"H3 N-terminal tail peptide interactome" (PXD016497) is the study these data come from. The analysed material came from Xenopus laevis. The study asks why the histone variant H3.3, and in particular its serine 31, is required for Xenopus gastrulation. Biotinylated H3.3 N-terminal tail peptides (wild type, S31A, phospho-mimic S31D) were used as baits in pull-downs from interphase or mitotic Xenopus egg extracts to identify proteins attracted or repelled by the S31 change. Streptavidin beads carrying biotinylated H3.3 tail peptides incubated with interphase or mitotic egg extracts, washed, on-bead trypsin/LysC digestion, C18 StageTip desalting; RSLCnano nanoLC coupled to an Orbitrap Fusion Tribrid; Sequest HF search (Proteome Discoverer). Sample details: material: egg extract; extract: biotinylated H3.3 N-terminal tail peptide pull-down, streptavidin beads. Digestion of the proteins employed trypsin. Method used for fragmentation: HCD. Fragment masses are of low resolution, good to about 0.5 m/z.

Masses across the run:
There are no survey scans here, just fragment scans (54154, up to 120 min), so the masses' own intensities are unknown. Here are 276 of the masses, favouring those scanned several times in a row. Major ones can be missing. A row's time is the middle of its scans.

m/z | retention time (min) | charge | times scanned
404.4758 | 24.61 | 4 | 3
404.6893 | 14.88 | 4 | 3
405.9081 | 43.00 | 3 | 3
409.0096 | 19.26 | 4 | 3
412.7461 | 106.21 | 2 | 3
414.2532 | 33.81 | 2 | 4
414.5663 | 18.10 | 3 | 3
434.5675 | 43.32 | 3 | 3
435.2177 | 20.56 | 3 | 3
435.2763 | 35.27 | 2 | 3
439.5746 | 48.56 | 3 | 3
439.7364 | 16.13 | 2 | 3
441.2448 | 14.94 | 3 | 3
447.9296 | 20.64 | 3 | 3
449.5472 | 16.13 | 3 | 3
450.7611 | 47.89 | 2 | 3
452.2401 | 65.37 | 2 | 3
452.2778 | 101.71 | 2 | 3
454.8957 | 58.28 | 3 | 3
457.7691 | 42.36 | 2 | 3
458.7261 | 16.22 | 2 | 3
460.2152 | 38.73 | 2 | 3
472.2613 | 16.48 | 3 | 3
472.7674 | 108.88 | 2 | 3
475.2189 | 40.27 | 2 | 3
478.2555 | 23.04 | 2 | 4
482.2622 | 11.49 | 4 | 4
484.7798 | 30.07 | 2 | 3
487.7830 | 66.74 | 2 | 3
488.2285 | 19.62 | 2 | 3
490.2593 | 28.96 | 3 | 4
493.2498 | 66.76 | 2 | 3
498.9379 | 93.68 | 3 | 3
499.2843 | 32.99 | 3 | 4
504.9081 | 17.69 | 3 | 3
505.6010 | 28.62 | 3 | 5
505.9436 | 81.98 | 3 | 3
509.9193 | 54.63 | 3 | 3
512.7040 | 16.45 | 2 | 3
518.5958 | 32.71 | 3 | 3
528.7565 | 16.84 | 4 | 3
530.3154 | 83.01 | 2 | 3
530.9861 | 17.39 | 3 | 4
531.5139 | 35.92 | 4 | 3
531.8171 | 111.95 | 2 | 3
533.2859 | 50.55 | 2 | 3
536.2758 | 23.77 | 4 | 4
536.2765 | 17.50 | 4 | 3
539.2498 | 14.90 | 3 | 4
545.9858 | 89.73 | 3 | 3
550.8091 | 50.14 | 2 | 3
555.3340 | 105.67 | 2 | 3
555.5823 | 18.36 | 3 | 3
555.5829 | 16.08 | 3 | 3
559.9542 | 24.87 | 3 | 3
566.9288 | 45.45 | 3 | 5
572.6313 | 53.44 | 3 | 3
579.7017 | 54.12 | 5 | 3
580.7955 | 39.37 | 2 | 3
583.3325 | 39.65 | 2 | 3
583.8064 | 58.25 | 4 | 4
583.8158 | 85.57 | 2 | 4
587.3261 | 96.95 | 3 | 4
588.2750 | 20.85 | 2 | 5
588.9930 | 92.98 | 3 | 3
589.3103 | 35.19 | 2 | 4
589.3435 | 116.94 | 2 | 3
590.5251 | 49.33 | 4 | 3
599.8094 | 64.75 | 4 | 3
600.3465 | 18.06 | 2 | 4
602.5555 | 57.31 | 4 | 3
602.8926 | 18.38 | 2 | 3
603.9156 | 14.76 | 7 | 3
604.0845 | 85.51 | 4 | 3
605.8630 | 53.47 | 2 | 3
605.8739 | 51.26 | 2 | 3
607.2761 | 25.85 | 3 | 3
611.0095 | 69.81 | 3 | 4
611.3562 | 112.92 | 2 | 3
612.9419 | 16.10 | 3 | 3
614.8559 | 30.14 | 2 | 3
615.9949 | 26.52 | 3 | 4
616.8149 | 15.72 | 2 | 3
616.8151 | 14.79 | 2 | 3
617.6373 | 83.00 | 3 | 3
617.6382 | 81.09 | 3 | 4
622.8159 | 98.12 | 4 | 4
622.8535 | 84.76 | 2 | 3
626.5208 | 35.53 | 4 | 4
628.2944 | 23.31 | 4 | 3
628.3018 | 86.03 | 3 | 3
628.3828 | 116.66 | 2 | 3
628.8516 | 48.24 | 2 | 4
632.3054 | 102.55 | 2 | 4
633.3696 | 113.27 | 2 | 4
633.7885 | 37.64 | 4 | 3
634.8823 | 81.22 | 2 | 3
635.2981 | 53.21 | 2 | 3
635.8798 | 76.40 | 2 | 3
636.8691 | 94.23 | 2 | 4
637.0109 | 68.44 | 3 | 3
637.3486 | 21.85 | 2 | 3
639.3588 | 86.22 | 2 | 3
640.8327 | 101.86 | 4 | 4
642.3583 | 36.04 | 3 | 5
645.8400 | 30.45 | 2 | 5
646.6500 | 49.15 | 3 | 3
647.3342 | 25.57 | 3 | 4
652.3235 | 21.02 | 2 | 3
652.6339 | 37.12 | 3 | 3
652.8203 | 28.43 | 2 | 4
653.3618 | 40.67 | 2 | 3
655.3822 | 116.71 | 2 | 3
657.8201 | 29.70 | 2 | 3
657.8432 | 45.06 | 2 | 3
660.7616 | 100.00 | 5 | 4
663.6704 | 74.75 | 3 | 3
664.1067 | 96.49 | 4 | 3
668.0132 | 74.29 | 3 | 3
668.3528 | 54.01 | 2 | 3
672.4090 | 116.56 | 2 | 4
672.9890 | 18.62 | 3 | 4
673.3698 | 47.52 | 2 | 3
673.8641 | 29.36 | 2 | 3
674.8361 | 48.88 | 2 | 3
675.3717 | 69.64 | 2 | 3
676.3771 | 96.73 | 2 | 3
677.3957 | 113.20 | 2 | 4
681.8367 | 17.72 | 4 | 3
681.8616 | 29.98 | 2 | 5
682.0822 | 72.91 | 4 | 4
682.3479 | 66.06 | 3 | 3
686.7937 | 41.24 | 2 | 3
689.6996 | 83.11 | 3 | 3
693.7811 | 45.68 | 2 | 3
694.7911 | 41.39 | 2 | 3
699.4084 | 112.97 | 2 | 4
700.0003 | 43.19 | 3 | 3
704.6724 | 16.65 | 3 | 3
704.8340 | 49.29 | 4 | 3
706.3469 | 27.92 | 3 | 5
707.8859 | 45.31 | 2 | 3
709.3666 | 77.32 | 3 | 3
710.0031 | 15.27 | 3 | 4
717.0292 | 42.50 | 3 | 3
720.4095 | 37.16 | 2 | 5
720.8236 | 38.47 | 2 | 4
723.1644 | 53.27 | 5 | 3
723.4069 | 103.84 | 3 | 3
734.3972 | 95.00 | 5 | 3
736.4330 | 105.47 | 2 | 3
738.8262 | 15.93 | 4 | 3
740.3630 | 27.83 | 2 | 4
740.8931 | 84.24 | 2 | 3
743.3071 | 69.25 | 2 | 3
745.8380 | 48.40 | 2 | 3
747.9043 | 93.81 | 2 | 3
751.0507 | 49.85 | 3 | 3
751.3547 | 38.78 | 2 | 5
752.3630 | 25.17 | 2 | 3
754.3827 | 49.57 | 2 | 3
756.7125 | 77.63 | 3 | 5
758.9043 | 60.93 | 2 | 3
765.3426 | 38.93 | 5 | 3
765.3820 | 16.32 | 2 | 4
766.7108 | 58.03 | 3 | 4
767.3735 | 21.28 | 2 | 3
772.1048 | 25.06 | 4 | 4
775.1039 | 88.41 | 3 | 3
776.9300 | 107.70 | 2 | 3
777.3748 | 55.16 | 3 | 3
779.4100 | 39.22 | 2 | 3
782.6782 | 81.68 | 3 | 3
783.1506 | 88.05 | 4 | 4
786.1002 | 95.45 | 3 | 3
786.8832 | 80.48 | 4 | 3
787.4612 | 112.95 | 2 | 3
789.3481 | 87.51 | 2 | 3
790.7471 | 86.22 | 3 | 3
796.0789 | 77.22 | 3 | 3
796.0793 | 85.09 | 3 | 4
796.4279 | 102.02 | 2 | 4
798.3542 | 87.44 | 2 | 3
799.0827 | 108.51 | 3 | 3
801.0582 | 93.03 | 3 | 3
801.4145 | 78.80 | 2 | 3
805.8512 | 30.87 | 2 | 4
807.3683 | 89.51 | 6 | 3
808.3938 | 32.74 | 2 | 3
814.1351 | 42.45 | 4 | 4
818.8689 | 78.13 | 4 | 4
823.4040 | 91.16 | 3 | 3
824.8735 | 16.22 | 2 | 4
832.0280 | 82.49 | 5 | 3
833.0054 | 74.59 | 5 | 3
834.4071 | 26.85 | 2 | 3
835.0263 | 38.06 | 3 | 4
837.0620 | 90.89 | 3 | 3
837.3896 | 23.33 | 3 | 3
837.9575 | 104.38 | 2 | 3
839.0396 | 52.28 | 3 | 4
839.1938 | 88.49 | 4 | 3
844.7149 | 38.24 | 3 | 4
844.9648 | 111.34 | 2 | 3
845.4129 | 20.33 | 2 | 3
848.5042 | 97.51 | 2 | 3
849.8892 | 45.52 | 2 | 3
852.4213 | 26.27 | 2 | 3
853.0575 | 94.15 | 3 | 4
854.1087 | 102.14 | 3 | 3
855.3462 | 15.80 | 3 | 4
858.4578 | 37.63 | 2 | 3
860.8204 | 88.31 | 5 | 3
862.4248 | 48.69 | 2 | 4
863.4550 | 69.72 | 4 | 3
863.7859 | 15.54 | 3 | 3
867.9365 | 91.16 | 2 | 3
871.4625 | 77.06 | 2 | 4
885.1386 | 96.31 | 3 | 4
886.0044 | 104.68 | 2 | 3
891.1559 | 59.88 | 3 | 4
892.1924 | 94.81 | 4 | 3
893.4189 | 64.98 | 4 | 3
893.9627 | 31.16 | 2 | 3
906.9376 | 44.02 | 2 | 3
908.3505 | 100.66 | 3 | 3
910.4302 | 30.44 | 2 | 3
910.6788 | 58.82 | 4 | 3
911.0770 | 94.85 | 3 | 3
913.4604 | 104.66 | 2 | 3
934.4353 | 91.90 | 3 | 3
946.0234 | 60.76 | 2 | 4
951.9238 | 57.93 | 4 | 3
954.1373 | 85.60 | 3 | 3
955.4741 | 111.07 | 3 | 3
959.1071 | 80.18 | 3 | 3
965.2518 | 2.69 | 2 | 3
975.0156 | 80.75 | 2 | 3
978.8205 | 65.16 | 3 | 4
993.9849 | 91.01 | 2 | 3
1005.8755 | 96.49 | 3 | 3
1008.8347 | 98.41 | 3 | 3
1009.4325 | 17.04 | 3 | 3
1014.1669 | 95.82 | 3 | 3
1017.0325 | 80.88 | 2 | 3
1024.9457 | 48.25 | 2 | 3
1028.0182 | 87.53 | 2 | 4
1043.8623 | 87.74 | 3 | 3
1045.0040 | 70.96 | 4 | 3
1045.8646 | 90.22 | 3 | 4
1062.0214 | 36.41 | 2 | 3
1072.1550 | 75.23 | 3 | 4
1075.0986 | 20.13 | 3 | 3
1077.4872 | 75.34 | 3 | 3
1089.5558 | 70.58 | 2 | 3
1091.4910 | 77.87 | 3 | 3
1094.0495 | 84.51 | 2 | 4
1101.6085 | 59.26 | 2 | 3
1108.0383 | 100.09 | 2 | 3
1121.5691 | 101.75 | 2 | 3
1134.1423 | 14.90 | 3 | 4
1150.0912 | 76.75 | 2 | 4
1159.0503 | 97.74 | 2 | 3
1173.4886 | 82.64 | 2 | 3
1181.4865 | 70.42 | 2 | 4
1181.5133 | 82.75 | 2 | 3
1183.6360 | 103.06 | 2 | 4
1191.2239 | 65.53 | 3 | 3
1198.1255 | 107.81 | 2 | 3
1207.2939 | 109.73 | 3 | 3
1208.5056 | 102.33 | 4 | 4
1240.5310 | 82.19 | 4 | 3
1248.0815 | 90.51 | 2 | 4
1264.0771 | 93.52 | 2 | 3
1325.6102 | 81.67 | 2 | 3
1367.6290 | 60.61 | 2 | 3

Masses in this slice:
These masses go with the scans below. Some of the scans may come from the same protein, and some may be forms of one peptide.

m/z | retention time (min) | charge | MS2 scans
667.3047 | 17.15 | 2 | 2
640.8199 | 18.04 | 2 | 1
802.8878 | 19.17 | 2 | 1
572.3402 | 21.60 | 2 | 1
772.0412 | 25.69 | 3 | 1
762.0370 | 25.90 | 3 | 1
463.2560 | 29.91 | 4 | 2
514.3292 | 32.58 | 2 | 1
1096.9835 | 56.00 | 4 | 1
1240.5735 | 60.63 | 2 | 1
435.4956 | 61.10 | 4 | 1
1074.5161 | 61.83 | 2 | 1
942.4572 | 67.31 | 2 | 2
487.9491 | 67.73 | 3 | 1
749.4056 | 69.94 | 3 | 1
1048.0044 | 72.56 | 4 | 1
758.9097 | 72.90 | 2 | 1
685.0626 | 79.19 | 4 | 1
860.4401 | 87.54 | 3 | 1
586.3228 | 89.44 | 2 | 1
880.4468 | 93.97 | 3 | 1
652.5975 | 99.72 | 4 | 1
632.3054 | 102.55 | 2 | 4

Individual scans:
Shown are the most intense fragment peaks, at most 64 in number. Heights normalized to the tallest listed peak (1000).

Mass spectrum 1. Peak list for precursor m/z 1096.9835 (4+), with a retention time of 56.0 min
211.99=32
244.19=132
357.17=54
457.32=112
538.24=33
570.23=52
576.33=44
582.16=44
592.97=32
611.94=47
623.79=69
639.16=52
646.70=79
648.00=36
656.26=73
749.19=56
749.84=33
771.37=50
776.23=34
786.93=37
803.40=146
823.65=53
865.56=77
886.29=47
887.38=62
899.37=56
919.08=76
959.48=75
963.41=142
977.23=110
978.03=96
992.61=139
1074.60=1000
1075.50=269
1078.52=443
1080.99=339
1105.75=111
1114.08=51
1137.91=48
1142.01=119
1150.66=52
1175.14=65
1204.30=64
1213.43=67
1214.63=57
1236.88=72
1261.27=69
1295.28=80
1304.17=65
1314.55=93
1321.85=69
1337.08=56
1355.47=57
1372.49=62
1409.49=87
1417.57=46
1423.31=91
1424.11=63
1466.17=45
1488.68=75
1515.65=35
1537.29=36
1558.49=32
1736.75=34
Ions assigned: nothing assigned
Match: no peptide assigned

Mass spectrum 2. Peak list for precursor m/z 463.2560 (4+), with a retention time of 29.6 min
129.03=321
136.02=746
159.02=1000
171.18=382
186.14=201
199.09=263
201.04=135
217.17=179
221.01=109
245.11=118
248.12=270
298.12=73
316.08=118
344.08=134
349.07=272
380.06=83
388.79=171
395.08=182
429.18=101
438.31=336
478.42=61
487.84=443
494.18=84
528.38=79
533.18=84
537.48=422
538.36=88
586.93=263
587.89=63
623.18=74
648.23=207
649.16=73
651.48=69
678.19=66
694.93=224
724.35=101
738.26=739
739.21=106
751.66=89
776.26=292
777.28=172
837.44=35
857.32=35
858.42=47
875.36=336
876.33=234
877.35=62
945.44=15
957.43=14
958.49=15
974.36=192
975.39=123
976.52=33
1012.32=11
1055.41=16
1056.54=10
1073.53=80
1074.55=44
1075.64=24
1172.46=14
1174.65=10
Ions assigned: {"y_2 +TK": 248.12, "y_4 +RE": 533.18, "y_5 +D": 648.23, "y_6 +K": 776.26, "y_6++": 388.79, "y_7 +V": 875.36, "y_8 +V": 974.36, "y_8++": 487.84, "y_9 +V": 1073.53, "y_9++": 537.48, "y_10++ +V": 586.93, "y_11++ +E": 651.48, "y_12++ +S": 694.93, "y_13++ +I": 751.66, "b_2 +YG": 221.01, "b_3 +Q": 349.07, "b_6 +ISE": 678.19, "y_1-H2O": 129.03, "y_7-H2O": 857.32, "y_9-H2O++": 528.38, "y_7++ or b_8++": 438.31, "immonium Y": 136.02, "y_5 M+1": 649.16}
Match: YGQISEVVVVKDRETK, 99%

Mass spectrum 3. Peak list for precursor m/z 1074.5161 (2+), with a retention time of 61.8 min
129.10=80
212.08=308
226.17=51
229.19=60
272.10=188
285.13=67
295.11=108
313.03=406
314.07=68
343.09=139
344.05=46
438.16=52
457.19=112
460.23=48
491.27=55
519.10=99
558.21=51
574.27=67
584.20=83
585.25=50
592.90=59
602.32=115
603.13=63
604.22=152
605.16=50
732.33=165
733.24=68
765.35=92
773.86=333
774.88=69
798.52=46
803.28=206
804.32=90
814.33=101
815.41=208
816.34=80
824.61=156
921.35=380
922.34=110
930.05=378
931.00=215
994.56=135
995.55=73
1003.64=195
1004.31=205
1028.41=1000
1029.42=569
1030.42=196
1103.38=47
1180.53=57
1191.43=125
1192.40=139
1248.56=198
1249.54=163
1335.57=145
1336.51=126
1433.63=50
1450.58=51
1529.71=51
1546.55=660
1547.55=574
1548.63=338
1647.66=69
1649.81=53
Ions assigned: {"y_2 +PR": 272.10, "y_3 +A": 343.09, "y_4 +N": 457.19, "y_5 +F": 604.22, "y_6 +Q": 732.33, "y_7 +A": 803.28, "y_9 +PQ": 1028.41, "y_10 +Y": 1191.43, "y_11 +G": 1248.56, "y_12 +S": 1335.57, "y_14 +PN": 1546.55, "y_14++": 773.86, "y_15 +T": 1647.66, "y_15++": 824.61, "y_17++ +PN": 930.05, "y_18++ +F": 1003.64, "b_6": 602.32, "y_14-NH3": 1529.71, "y_15-H2O++": 815.41, "y_18-H2O++": 994.56, "b_6-H2O": 584.20, "b_11-NH3": 1103.38, "a_6": 574.27, "y_5 M+1": 605.16, "y_6 M+1": 733.24, "y_7 M+1": 804.32, "y_9 M+1": 1029.42, "y_11 M+1": 1249.54, "y_12 M+1": 1336.51, "y_14 M+1": 1547.55}
Match: AAFPNTPNSGYPQAQFNAPR, 99%

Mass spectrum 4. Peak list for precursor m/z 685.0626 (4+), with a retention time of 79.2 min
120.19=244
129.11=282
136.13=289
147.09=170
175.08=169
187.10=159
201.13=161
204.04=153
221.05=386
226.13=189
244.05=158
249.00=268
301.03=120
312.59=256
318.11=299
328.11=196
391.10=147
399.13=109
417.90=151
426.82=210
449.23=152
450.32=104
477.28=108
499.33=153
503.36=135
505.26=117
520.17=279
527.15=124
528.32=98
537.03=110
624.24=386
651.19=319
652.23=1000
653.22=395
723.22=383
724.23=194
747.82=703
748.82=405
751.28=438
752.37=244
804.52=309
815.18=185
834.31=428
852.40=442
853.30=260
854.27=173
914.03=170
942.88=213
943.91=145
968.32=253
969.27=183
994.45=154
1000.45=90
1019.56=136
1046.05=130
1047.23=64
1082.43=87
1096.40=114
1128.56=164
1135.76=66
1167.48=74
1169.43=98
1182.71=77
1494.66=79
Ions assigned: {"y_1 +K": 147.09, "y_2 +G": 204.04, "y_3 +N": 318.11, "y_4 +M": 449.23, "y_5 +A": 520.17, "y_6 +M": 651.19, "y_8 +AM": 853.30, "y_9 +D": 968.32, "y_10 +K": 1096.40, "y_11 +A": 1167.48, "y_14 +PDD": 1494.66, "y_14++": 747.82, "y_15++ +N": 804.52, "y_15+++": 537.03, "b_2 +SR": 244.05, "b_5 +GFG": 505.26, "b_6 +F": 652.23, "b_7 +V": 751.28, "b_8 +T": 852.40, "b_8++": 426.82, "b_10 +FE": 1128.56, "y_1-H2O": 129.11, "y_2-NH3": 187.10, "b_2-H2O": 226.13, "b_8-H2O": 834.31, "a_6": 624.24, "b_3 or y_3-NH3": 301.03, "y_17++ or b_17++": 942.88, "b_6 M+1": 653.22, "b_7 M+1": 752.37, "y_8 M+1": 854.27, "y_9 M+1": 969.27}
Match: SRGFGFVTFENPDDAKDAMMAMNGK isolated at M+1, 99%

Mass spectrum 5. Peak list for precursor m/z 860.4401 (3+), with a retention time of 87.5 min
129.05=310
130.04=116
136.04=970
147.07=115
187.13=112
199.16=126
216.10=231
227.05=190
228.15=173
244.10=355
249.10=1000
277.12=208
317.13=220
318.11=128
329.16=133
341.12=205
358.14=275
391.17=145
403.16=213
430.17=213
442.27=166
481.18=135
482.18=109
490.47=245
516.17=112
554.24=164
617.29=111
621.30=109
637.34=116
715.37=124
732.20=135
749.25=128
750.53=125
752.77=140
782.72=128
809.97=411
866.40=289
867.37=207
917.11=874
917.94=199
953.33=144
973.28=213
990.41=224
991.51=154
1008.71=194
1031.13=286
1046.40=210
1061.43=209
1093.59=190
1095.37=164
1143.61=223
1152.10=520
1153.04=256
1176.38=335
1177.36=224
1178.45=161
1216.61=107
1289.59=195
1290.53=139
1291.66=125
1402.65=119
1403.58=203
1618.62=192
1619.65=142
Ions assigned: {"y_1 +K": 147.07, "y_4 +NAA": 403.16, "y_5 +L": 516.17, "y_7 +CL": 732.20, "y_10 +GKE": 1046.40, "y_13 +DEL": 1403.58, "y_14++ +T": 752.77, "y_15 +N": 1618.62, "y_15++": 809.97, "y_16++ +I": 866.40, "y_17++ +T": 917.11, "y_18++ +L": 973.28, "y_20++ +EN": 1095.37, "y_21++ +N": 1152.10, "b_2 +YI": 277.12, "b_3 +N": 391.17, "b_10": 1176.38, "y_1-H2O": 129.05, "y_7-NH3": 715.37, "b_11-H2O++": 637.34, "b_12-H2O": 1402.65, "a_2": 249.10, "immonium Y": 136.04, "b_10 M+1": 1177.36, "y_15 M+1": 1619.65}
Match: YINENLTINTDELGKECLLNAAK, 99%

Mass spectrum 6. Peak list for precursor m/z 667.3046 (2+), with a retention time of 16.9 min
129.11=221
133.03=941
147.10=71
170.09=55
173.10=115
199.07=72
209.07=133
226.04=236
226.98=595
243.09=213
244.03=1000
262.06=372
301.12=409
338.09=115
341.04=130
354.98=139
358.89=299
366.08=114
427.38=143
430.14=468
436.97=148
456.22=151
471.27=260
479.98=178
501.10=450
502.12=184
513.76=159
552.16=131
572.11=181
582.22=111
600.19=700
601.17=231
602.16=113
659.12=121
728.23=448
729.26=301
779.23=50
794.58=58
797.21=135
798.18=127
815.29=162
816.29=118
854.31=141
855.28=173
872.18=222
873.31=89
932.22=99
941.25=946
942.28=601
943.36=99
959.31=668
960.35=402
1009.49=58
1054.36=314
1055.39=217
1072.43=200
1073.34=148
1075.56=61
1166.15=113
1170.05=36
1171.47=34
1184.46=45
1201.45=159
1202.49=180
Ions assigned: {"y_1 +N": 133.03, "y_2 +E": 262.06, "b_2 +YH": 301.12, "b_3 +E": 430.14, "b_4 +A": 501.10, "b_5 +V": 600.19, "b_6 +Q": 728.23, "b_7 +S": 815.29, "b_8 +G": 872.18, "b_9 +S": 959.31, "b_10 +I": 1072.43, "b_11 +E": 1201.45, "y_2-H2O": 244.03, "b_5-H2O": 582.22, "b_7-H2O": 797.21, "b_8-H2O": 854.31, "b_8-NH3": 855.28, "b_9-H2O": 941.25, "b_10-H2O": 1054.36, "b_11-NH3": 1184.46, "b_5 M+1": 601.17, "b_8 M+1": 873.31, "b_9-H2O M+1": 942.28, "b_9 M+1": 960.35, "b_10 M+1": 1073.34}
Match: YHEAVQSGSIEN, 99%

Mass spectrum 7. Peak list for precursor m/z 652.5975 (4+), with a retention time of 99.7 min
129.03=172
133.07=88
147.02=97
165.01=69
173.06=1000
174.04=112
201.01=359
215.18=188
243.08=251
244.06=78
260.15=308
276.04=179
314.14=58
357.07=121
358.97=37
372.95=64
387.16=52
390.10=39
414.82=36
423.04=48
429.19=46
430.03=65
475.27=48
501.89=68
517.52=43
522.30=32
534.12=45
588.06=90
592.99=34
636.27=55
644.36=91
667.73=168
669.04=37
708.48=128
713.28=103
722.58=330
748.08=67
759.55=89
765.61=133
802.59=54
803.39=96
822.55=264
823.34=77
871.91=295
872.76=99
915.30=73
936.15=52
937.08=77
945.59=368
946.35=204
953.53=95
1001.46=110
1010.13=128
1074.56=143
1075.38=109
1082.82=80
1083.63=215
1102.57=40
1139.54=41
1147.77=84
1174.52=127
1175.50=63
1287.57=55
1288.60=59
Ions assigned: {"y_1 +K": 147.02, "y_2 +L": 260.15, "y_6++": 372.95, "y_8++ +EE": 501.89, "y_11 +LGD": 1287.57, "y_11++": 644.36, "y_11+++": 430.03, "y_14++ +LDK": 822.55, "y_15++ +V": 871.91, "y_16++ +F": 945.59, "y_18+++ +FQ": 722.58, "y_19++ +E": 1147.77, "b_2 +TV": 201.01, "b_3 +L": 314.14, "y_1-H2O": 129.03, "y_2-NH3": 243.08, "y_3-H2O": 357.07, "a_2": 173.06, "y_12++ or b_12-H2O++": 708.48, "y_19+++ or y_13++": 765.61, "b_14++ or y_20+++": 803.39, "y_10 or b_20++": 1174.52}
Match: TVLEFQFVLDKLGDEEVRNDLK, 99%

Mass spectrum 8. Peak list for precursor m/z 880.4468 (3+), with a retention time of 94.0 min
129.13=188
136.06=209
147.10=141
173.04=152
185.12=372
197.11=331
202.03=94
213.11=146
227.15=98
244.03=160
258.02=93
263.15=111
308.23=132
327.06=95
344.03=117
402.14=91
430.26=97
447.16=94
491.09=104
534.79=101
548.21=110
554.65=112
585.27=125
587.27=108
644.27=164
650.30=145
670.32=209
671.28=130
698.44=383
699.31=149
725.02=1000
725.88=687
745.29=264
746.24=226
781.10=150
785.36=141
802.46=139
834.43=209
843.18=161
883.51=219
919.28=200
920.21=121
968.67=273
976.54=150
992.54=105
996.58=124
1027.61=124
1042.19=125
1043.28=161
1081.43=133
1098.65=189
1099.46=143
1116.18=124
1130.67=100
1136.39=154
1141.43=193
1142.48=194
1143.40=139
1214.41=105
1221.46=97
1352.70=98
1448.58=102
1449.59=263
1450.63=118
Ions assigned: nothing assigned
Match: not identified

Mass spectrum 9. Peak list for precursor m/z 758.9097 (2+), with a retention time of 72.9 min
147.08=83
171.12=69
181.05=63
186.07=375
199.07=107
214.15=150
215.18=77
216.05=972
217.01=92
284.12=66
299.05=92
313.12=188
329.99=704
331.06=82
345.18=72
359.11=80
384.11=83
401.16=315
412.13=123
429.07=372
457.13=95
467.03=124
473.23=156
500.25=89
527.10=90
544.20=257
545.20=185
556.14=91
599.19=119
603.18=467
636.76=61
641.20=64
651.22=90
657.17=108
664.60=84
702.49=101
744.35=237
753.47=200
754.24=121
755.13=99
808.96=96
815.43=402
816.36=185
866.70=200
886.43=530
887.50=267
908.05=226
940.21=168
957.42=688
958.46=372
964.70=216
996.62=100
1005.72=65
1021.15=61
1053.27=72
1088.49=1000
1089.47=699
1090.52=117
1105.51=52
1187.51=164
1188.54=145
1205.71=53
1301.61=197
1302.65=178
Ions assigned: {"y_1 +K": 147.08, "y_3 +IV": 359.11, "y_4 +N": 473.23, "y_5 +A": 544.20, "y_7 +SI": 744.35, "y_8 +A": 815.43, "y_9 +A": 886.43, "y_10 +A": 957.42, "y_11 +M": 1088.49, "y_12 +V": 1187.51, "y_13 +N": 1301.61, "y_13++": 651.22, "b_2 +SQ": 216.05, "b_3 +N": 329.99, "b_4 +V": 429.07, "b_2-NH3": 199.07, "b_3-NH3": 313.12, "b_4-NH3": 412.13, "a_4": 401.16, "a_6": 603.18, "y_8 M+1": 816.36, "y_9 M+1": 887.50, "y_10 M+1": 958.46, "y_11 M+1": 1089.47, "y_12 M+1": 1188.54, "y_13 M+1": 1302.65}
Match: SQNVMAAASIANIVK, 99%

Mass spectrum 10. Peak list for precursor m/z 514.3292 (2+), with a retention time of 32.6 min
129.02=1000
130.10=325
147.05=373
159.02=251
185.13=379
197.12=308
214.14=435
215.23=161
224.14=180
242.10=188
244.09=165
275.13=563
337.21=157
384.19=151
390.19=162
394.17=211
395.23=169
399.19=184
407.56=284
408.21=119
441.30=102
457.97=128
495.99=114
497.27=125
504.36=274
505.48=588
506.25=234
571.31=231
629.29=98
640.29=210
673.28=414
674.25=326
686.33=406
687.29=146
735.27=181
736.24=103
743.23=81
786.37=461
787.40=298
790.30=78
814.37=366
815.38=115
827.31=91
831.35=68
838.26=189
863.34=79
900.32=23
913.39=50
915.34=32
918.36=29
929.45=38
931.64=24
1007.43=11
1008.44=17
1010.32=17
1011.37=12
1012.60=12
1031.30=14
Ions assigned: {"y_1 +K": 147.05, "y_2 +K": 275.13, "y_3 +D": 390.19, "y_6 +GII": 673.28, "y_7 +L": 786.37, "b_2 +QI": 242.10, "y_1-H2O": 129.02, "b_2-H2O": 224.14, "b_4-H2O": 394.17, "b_8-H2O": 863.34, "a_2": 214.14, "a_4": 384.19, "a_5": 497.27, "b_3-H2O or y_6++": 337.21, "b_8++ or y_8-H2O++": 441.30, "precursor-H2O++": 505.48, "y_7 M+1": 787.40}
Match: QILGIIDKK, 98%

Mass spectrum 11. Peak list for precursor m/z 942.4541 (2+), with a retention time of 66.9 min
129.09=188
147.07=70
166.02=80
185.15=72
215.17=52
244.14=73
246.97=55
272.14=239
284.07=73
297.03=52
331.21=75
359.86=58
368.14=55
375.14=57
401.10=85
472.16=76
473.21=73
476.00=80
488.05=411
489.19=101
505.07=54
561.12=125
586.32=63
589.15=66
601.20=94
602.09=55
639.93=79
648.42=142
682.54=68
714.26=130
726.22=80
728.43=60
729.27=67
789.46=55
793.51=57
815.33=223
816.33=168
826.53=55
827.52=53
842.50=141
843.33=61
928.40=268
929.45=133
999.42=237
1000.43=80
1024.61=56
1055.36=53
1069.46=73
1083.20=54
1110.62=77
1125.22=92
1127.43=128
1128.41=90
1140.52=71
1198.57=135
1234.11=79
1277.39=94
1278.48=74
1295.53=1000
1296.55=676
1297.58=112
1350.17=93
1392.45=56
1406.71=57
Ions assigned: nothing assigned
Match: unassigned

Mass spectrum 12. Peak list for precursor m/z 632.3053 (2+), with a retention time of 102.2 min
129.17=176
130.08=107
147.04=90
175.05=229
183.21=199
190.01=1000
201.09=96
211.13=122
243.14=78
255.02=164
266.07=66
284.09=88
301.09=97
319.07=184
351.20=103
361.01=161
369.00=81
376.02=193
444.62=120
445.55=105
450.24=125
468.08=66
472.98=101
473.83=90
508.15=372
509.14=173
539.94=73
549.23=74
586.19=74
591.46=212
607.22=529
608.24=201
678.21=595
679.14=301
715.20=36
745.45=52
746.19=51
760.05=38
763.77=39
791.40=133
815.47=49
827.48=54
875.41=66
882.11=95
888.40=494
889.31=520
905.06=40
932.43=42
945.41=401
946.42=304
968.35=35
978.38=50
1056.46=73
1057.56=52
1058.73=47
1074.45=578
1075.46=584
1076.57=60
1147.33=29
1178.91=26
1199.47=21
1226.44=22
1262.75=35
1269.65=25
Ions assigned: {"y_1 +R": 175.05, "y_3 +GE": 361.01, "y_4 +F": 508.15, "y_5 +V": 607.22, "y_6 +A": 678.21, "y_7 +L": 791.40, "y_8 +P": 888.40, "y_8++": 444.62, "y_9 +G": 945.41, "y_10 +E": 1074.45, "b_1 +[+42.0106]-M[+15.9949]": 190.01, "b_2 +E": 319.07, "b_3 +G": 376.02, "b_4 +P": 472.98, "b_5 +L": 586.19, "y_10-H2O": 1056.46, "b_2-H2O": 301.09, "a_8": 875.41, "a_9": 932.43, "y_5 M+1": 608.24, "y_6 M+1": 679.14, "y_9 M+1": 946.42, "y_10-H2O M+1": 1057.56}
Match: [+42.0106]-M[+15.9949]EGPLAVFGER, 99%

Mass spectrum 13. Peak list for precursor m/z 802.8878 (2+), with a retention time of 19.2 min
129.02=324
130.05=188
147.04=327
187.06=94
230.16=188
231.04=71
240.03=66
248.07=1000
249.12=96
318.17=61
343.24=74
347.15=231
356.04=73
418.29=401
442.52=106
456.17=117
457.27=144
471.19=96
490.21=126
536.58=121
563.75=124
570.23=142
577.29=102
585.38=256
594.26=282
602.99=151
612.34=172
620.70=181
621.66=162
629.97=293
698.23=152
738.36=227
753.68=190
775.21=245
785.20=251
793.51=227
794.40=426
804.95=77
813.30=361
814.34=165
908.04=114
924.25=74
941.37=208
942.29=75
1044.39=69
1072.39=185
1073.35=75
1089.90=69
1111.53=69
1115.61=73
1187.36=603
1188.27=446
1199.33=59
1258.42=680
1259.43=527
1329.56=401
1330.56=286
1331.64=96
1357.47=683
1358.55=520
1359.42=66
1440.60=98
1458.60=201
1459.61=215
Ions assigned: {"y_1 +K": 147.04, "y_2 +T": 248.07, "y_3 +V": 347.15, "y_4 +A": 418.29, "b_2 +GE": 187.06, "b_3 +R": 343.24, "b_4 +L": 456.17, "b_5 +N": 570.23, "b_6 +Q": 698.23, "b_7 +D": 813.30, "b_8 +Q": 941.37, "b_8++": 471.19, "b_9 +M": 1072.39, "b_10 +D": 1187.36, "b_10++": 594.26, "b_11 +A": 1258.42, "b_11++": 629.97, "b_12 +V": 1357.47, "b_13 +T": 1458.60, "y_1-H2O": 129.02, "y_2-H2O": 230.16, "y_7-NH3": 775.21, "b_8-NH3": 924.25, "b_13-H2O": 1440.60, "a_9": 1044.39, "b_7 M+1": 814.34, "b_8 M+1": 942.29, "b_9 M+1": 1073.35, "b_10 M+1": 1188.27, "b_11 M+1": 1259.43, "b_12 M+1": 1358.55, "b_13 M+1": 1459.61}
Match: GERLNQDQMDAVTK, 99%

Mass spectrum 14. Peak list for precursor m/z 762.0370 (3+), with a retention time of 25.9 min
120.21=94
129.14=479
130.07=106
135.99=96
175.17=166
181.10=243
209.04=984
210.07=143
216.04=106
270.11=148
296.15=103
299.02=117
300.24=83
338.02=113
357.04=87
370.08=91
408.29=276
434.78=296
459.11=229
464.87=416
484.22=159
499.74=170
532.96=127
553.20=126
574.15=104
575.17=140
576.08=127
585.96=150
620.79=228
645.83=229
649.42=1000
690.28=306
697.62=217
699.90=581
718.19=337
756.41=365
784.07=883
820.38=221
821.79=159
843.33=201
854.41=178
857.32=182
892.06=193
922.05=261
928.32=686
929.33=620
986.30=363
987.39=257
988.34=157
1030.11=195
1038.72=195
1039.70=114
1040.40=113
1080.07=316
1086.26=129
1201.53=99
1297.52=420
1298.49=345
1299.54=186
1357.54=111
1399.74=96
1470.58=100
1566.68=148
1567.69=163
Ions assigned: {"y_4": 459.11, "y_5 +D": 574.15, "y_8 +PKE": 928.32, "y_8++": 464.87, "y_12": 1297.52, "y_12++": 649.42, "y_13++ +T": 699.90, "y_15 +PA": 1566.68, "y_15++": 784.07, "y_16++ +F": 857.32, "y_20++": 1038.72, "b_2 +HA": 209.04, "b_3 +S": 296.15, "b_5 +ST": 484.22, "b_7 +SF": 718.19, "b_8++ +P": 408.29, "y_17-H2O++": 892.06, "b_6-H2O": 553.20, "y_12 M+1": 1298.49, "y_15 M+1": 1567.69}
Match: HASSTSFPATPNSAPKEDLNGR, 99%

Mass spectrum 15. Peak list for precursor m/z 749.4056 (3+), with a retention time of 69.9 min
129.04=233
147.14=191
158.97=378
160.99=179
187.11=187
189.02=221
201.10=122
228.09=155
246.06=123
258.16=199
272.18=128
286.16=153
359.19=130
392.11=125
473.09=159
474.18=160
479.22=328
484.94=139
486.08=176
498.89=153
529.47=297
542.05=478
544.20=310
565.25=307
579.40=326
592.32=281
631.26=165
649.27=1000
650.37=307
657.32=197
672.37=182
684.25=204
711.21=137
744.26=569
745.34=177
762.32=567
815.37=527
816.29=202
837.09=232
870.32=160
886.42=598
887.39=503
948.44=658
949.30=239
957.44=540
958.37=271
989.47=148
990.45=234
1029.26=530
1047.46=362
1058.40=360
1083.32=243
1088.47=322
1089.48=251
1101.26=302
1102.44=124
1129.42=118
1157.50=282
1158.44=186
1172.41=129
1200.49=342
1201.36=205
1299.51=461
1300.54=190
Ions assigned: {"y_1 +K": 147.14, "y_2 +V": 246.06, "y_3 +I": 359.19, "y_5 +AN": 544.20, "y_6 +I": 657.32, "y_7 +S": 744.26, "y_8 +A": 815.37, "y_9 +A": 886.42, "y_10 +A": 957.44, "y_10++": 479.22, "y_11 +M": 1088.47, "y_16++": 837.09, "y_20++": 1029.26, "b_2 +ST": 189.02, "b_5 +GEV": 474.18, "b_10": 1058.40, "b_11 +V": 1157.50, "b_11++": 579.40, "y_1-H2O": 129.04, "y_2-H2O": 228.09, "b_7-H2O": 711.21, "a_2": 160.99, "y_4 or b_9++": 473.09, "y_7 M+1": 745.34, "y_10 M+1": 958.37, "y_11 M+1": 1089.48, "b_11 M+1": 1158.44}
Match: STGEVVRSQNVMAAASIANIVK isolated at M+1, 99%

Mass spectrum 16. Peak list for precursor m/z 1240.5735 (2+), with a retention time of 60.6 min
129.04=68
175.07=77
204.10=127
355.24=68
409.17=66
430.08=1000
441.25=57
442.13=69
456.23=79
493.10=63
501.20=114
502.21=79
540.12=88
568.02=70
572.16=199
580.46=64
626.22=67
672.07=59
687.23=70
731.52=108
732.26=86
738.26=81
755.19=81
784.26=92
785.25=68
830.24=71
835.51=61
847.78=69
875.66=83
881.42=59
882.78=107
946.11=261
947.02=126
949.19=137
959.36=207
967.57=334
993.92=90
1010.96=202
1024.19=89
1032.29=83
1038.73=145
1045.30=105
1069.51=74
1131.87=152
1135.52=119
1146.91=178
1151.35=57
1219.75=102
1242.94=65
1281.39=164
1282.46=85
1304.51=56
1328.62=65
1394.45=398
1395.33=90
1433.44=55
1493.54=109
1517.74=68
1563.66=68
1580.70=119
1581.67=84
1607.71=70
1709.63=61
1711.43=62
Ions assigned: {"y_2 +GK": 204.10, "y_4 +PE": 430.08, "y_5 +A": 501.20, "y_6 +A": 572.16, "y_7 +D": 687.23, "y_10 +SSY": 1024.19, "y_12 +EQ": 1281.39, "y_13 +L": 1394.45, "y_14 +V": 1493.54, "y_15 +S": 1580.70, "y_19++": 967.57, "y_20++ +S": 1010.96, "b_14": 1328.62, "y_1-H2O": 129.04, "y_14-H2O++": 738.26, "y_15-NH3": 1563.66, "b_5-H2O": 442.13, "b_7-H2O": 626.22, "b_8-NH3": 755.19, "b_12-NH3": 1069.51, "a_11": 959.36, "y_12 M+1": 1282.46, "y_13 M+1": 1395.33, "y_15 M+1": 1581.67}
Match: SLGSDSPQGASVLEQSSYDAAPEGK, 99%

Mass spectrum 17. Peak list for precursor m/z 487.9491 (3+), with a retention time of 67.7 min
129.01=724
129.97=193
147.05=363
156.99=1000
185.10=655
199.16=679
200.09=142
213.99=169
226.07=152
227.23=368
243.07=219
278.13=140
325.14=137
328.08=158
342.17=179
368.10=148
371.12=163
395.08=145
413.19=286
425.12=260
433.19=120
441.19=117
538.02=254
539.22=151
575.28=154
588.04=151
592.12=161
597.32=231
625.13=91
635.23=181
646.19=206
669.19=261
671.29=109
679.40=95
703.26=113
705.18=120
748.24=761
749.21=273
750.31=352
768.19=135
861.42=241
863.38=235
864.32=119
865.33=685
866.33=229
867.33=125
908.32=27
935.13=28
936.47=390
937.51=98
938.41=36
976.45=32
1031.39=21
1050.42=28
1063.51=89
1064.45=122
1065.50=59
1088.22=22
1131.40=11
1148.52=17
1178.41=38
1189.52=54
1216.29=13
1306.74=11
Ions assigned: {"y_1 +K": 147.05, "y_2 +M": 278.13, "y_3 +F": 425.12, "y_5 +ML": 669.19, "y_7 +PV": 865.33, "y_7++": 433.19, "y_8 +A": 936.47, "y_9 +K": 1064.45, "y_10 +N": 1178.41, "b_2 +AL": 185.10, "b_6": 597.32, "y_1-H2O": 129.01, "a_2": 156.99, "y_7 M+1": 866.33, "y_8 M+1": 937.51, "y_9 M+1": 1065.50}
Match: ALVNKAPVMLFMK, 99%

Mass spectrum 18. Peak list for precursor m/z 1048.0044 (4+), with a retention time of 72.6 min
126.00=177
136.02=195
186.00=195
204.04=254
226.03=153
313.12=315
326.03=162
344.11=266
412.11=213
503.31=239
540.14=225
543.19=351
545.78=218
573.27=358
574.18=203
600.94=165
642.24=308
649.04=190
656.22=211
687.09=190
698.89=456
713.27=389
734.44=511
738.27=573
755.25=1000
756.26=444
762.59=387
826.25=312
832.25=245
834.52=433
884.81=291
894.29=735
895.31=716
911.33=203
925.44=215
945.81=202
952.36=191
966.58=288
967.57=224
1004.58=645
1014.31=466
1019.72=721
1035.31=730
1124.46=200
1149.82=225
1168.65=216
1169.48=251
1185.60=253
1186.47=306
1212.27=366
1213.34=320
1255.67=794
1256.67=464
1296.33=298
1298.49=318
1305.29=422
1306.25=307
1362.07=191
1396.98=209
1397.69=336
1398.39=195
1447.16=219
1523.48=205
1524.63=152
Ions assigned: {"y_5": 573.27, "y_8 +PSH": 894.29, "y_10 +YQ": 1185.60, "y_11 +I": 1298.49, "y_13 +PQ": 1523.48, "y_13++": 762.59, "y_15++ +GS": 834.52, "y_16++ +T": 884.81, "y_17++ +Y": 966.58, "y_21++": 1168.65, "y_22++ +S": 1212.27, "y_23++ +S": 1255.67, "y_24++ +V": 1305.29, "y_25++ +L": 1362.07, "y_26++ +A": 1396.98, "y_27++ +V": 1447.16, "b_3 +QSQ": 344.11, "b_6 +PSQ": 656.22, "b_7 +V": 755.25, "b_11": 1169.48, "b_3-H2O": 326.03, "b_7-NH3": 738.27, "immonium Y": 136.02, "b_7 M+1": 756.26, "y_13 M+1": 1524.63}
Match: QSQPSQVPDTTQVALVSSTSESYTGSPQIYQPSHPTEAR, 98%

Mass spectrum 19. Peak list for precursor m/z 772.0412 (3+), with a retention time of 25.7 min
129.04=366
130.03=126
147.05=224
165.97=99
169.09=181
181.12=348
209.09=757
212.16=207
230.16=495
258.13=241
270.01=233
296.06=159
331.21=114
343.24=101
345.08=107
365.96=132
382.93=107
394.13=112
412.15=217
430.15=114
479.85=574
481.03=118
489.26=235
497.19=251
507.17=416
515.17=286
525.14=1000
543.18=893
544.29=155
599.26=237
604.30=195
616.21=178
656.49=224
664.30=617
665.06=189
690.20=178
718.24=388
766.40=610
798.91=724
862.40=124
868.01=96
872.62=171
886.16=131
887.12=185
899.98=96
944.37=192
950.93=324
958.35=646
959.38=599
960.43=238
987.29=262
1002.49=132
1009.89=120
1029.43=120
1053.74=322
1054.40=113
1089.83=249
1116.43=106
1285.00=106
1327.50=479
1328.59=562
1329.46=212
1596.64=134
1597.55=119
Ions assigned: {"y_4": 489.26, "y_5 +D": 604.30, "y_8 +PKE": 958.35, "y_8++": 479.85, "y_9 +A": 1029.43, "y_9++": 515.17, "y_10 +S": 1116.43, "y_11++ +N": 616.21, "y_12 +P": 1327.50, "y_12++": 664.30, "y_15 +PAT": 1596.64, "y_15++": 798.91, "y_16++ +F": 872.62, "y_19++ +STS": 1009.89, "y_20++ +S": 1053.74, "b_2 +HA": 209.09, "b_3 +S": 296.06, "b_4 +S": 382.93, "b_7 +TSF": 718.24, "b_9 +PA": 886.16, "b_10 +T": 987.29, "b_11++ +P": 543.18, "a_2": 181.12, "a_7": 690.20, "y_15 M+1": 1597.55}
Match: HASSTSFPATPNSAPKEDLNSR, 99%

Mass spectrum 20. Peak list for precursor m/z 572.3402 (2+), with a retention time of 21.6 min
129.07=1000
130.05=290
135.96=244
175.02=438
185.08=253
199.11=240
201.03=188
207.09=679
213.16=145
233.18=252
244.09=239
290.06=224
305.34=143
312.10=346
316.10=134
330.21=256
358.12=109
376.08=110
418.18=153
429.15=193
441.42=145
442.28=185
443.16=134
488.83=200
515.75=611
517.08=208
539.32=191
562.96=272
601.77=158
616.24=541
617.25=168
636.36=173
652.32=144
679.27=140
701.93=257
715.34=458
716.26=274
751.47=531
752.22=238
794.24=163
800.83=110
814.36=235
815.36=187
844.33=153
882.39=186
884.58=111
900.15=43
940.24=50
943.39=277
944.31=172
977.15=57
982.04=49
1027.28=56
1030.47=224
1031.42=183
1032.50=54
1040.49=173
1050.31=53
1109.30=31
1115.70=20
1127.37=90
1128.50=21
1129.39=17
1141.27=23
Ions assigned: {"y_1 +R": 175.02, "y_2 +D": 290.06, "y_3 +K": 418.18, "y_4 +V": 517.08, "y_5 +V": 616.24, "y_6 +V": 715.34, "y_6++": 358.12, "y_7 +V": 814.36, "y_8 +E": 943.39, "y_9 +S": 1030.47, "y_9++": 515.75, "b_2 +IS": 201.03, "b_4 +EV": 429.15, "b_3-H2O": 312.10, "y_5 M+1": 617.25, "y_6 M+1": 716.26, "y_8 M+1": 944.31, "y_9 M+1": 1031.42}
Match: ISEVVVVKDR, 99%

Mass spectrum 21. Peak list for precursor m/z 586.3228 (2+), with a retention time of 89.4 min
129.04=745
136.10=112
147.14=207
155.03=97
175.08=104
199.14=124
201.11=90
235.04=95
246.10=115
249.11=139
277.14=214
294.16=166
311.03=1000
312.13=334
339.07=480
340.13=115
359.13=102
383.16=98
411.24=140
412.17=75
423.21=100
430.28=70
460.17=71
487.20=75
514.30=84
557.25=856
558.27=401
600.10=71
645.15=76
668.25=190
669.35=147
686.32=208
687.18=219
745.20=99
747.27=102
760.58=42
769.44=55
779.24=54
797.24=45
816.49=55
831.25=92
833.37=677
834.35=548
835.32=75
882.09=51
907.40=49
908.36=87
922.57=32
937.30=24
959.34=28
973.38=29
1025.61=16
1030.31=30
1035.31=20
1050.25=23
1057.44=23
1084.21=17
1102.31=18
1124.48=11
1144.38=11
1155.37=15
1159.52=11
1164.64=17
Ions assigned: {"y_1 +K": 147.14, "y_2 +V": 246.10, "y_3 +L": 359.13, "y_4 +T": 460.17, "y_5 +P": 557.25, "y_6 +E": 686.32, "y_7 +F": 833.37, "b_4": 339.07, "y_1-H2O": 129.04, "y_6-H2O": 668.25, "y_7-NH3": 816.49, "b_9-H2O": 908.36, "a_2": 155.03, "a_4": 311.03, "y_5 M+1": 558.27}
Match: [-17.0265]-QAGVFEPTLVK, 99%

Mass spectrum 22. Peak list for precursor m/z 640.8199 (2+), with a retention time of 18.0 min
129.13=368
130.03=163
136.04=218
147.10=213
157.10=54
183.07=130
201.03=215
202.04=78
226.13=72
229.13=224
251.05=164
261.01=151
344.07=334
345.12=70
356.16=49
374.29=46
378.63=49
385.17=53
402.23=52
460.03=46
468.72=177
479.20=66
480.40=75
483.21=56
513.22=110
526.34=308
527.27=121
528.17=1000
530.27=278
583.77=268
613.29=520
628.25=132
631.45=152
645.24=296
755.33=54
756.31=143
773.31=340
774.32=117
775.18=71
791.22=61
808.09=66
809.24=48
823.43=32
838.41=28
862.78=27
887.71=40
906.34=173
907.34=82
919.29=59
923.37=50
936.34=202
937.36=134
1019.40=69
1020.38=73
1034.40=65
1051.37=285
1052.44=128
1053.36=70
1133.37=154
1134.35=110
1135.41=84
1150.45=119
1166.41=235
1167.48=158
Ions assigned: {"y_1 +K": 147.10, "y_2 +N": 261.01, "y_3 +L": 374.29, "y_4 +R": 530.27, "y_5 +D": 645.24, "y_6 +Q": 773.31, "y_7 +Y": 936.34, "y_7++": 468.72, "y_8 +D": 1051.37, "y_8++": 526.34, "y_9 +D": 1166.41, "y_9++": 583.77, "b_2 +LD": 229.13, "b_3 +D": 344.07, "b_7": 906.34, "b_8 +L": 1019.40, "b_9 +N": 1133.37, "y_1-H2O": 129.13, "y_3-H2O": 356.16, "y_4-NH3": 513.22, "y_5-NH3": 628.25, "y_6-H2O": 755.33, "y_6-NH3": 756.31, "y_7-NH3": 919.29, "y_8-NH3": 1034.40, "a_2": 201.03, "a_4": 479.20, "precursor-H2O++": 631.45, "immonium Y": 136.04, "y_6 M+1": 774.32, "b_7 M+1": 907.34, "y_7 M+1": 937.36, "y_8 M+1": 1052.44, "b_9 M+1": 1134.35, "y_9 M+1": 1167.48}
Match: LDDYQDRLNK isolated at M+1, 99%

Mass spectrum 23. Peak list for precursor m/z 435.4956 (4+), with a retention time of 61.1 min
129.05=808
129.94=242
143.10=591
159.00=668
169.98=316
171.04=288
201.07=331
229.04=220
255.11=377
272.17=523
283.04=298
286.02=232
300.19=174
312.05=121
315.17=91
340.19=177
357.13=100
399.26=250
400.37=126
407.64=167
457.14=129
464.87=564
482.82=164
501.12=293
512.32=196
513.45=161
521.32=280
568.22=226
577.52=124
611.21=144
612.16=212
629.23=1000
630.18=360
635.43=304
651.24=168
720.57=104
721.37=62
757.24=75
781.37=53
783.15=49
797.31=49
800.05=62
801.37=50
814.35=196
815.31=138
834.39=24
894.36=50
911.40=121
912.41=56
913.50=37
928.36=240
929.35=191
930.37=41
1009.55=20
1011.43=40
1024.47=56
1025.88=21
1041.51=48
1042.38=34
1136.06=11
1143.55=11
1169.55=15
Ions assigned: {"y_5": 629.23, "y_5++": 315.17, "y_6 +K": 757.24, "y_7 +G": 814.35, "y_7++": 407.64, "y_8 +N": 928.36, "y_8++": 464.87, "y_9 +L": 1041.51, "y_9++": 521.32, "y_11++ +DL": 635.43, "y_13++ +GL": 720.57, "b_2 +WI": 300.19, "b_3 +G": 357.13, "y_1-H2O": 129.05, "y_5-H2O": 611.21, "y_5-NH3": 612.16, "y_8-NH3": 911.40, "y_9-NH3": 1024.47, "b_9-H2O++": 482.82, "a_2 or y_7+++": 272.17, "y_9-H2O++ or y_14-H2O+++": 512.32, "immonium W": 159.00, "y_5 M+1": 630.18, "y_8-NH3 M+1": 912.41, "y_9 M+1": 1042.38}
Match: WIGLDLLNGKPRDNK, 99%

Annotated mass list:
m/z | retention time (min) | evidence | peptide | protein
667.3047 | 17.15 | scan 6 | YHEAVQSGSIEN | tcp1.S
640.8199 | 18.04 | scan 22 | LDDYQDRLNK isolated at M+1 | caprin1.L
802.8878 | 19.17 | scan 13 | GERLNQDQMDAVTK | caprin1.L
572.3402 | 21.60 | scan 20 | ISEVVVVKDR | cirbp-b (or a close relative)
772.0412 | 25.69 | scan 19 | HASSTSFPATPNSAPKEDLNSR | LOC495269 protein (Q5XGR5)
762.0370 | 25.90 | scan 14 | HASSTSFPATPNSAPKEDLNGR | a variant or close relative of LOC495269 protein (Q5XGR5)
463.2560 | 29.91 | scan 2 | YGQISEVVVVKDRETK | cirbp-b
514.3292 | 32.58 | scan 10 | QILGIIDKK | caprin1.L
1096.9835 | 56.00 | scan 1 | no label | -
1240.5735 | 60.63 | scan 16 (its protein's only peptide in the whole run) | SLGSDSPQGASVLEQSSYDAAPEGK | foxi2-a (rests on one peptide)
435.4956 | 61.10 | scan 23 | WIGLDLLNGKPRDNK | tcp1.S
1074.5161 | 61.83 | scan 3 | AAFPNTPNSGYPQAQFNAPR | caprin1.L
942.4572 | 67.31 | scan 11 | no label | -
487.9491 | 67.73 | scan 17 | ALVNKAPVMLFMK | LOC495269 protein (Q5XGR5)
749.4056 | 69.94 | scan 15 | STGEVVRSQNVMAAASIANIVK isolated at M+1 | tcp1.S
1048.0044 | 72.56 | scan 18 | QSQPSQVPDTTQVALVSSTSESYTGSPQIYQPSHPTEAR | caprin1.L
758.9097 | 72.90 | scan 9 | SQNVMAAASIANIVK | tcp1.S
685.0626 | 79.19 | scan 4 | SRGFGFVTFENPDDAKDAMMAMNGK isolated at M+1 | cirbp-b
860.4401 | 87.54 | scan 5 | YINENLTINTDELGKECLLNAAK | tcp1.S
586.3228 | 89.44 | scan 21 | [-17.0265]-QAGVFEPTLVK | tcp1.S
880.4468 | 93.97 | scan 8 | no label | -
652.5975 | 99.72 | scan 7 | TVLEFQFVLDKLGDEEVRNDLK | caprin1.L
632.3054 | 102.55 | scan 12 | [+42.0106]-M[+15.9949]EGPLAVFGER | tcp1.S

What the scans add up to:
- Scans 2, 4 and 20: 3 peptides of Cold-inducible RNA-binding protein B (cirbp-b, Q9DED4). These scans cover residues 28-43 and 45-69 of its 166 residues. 1 of the peptides could also come from a close relative.
- Scans 3, 7, 10, 13, 18 and 22: 6 peptides of Uncharacterized protein LOC100653491 (caprin1.L, B7ZQZ7). These scans cover residues 30-38, 49-72, 122-143, 391-429 and 609-628 of its 665 residues.
- Scans 5, 6, 9, 12, 15, 21 and 23: 7 peptides of T-complex protein 1 subunit alpha (tcp1.S, Q6NTQ5). These scans cover residues 1-33, 131-153, 485-510 and 544-555 of its 555 residues.
- Scans 14, 17 and 19: 3 peptides of LOC495269 protein (LOC495269, Q5XGR5) or of its close relatives.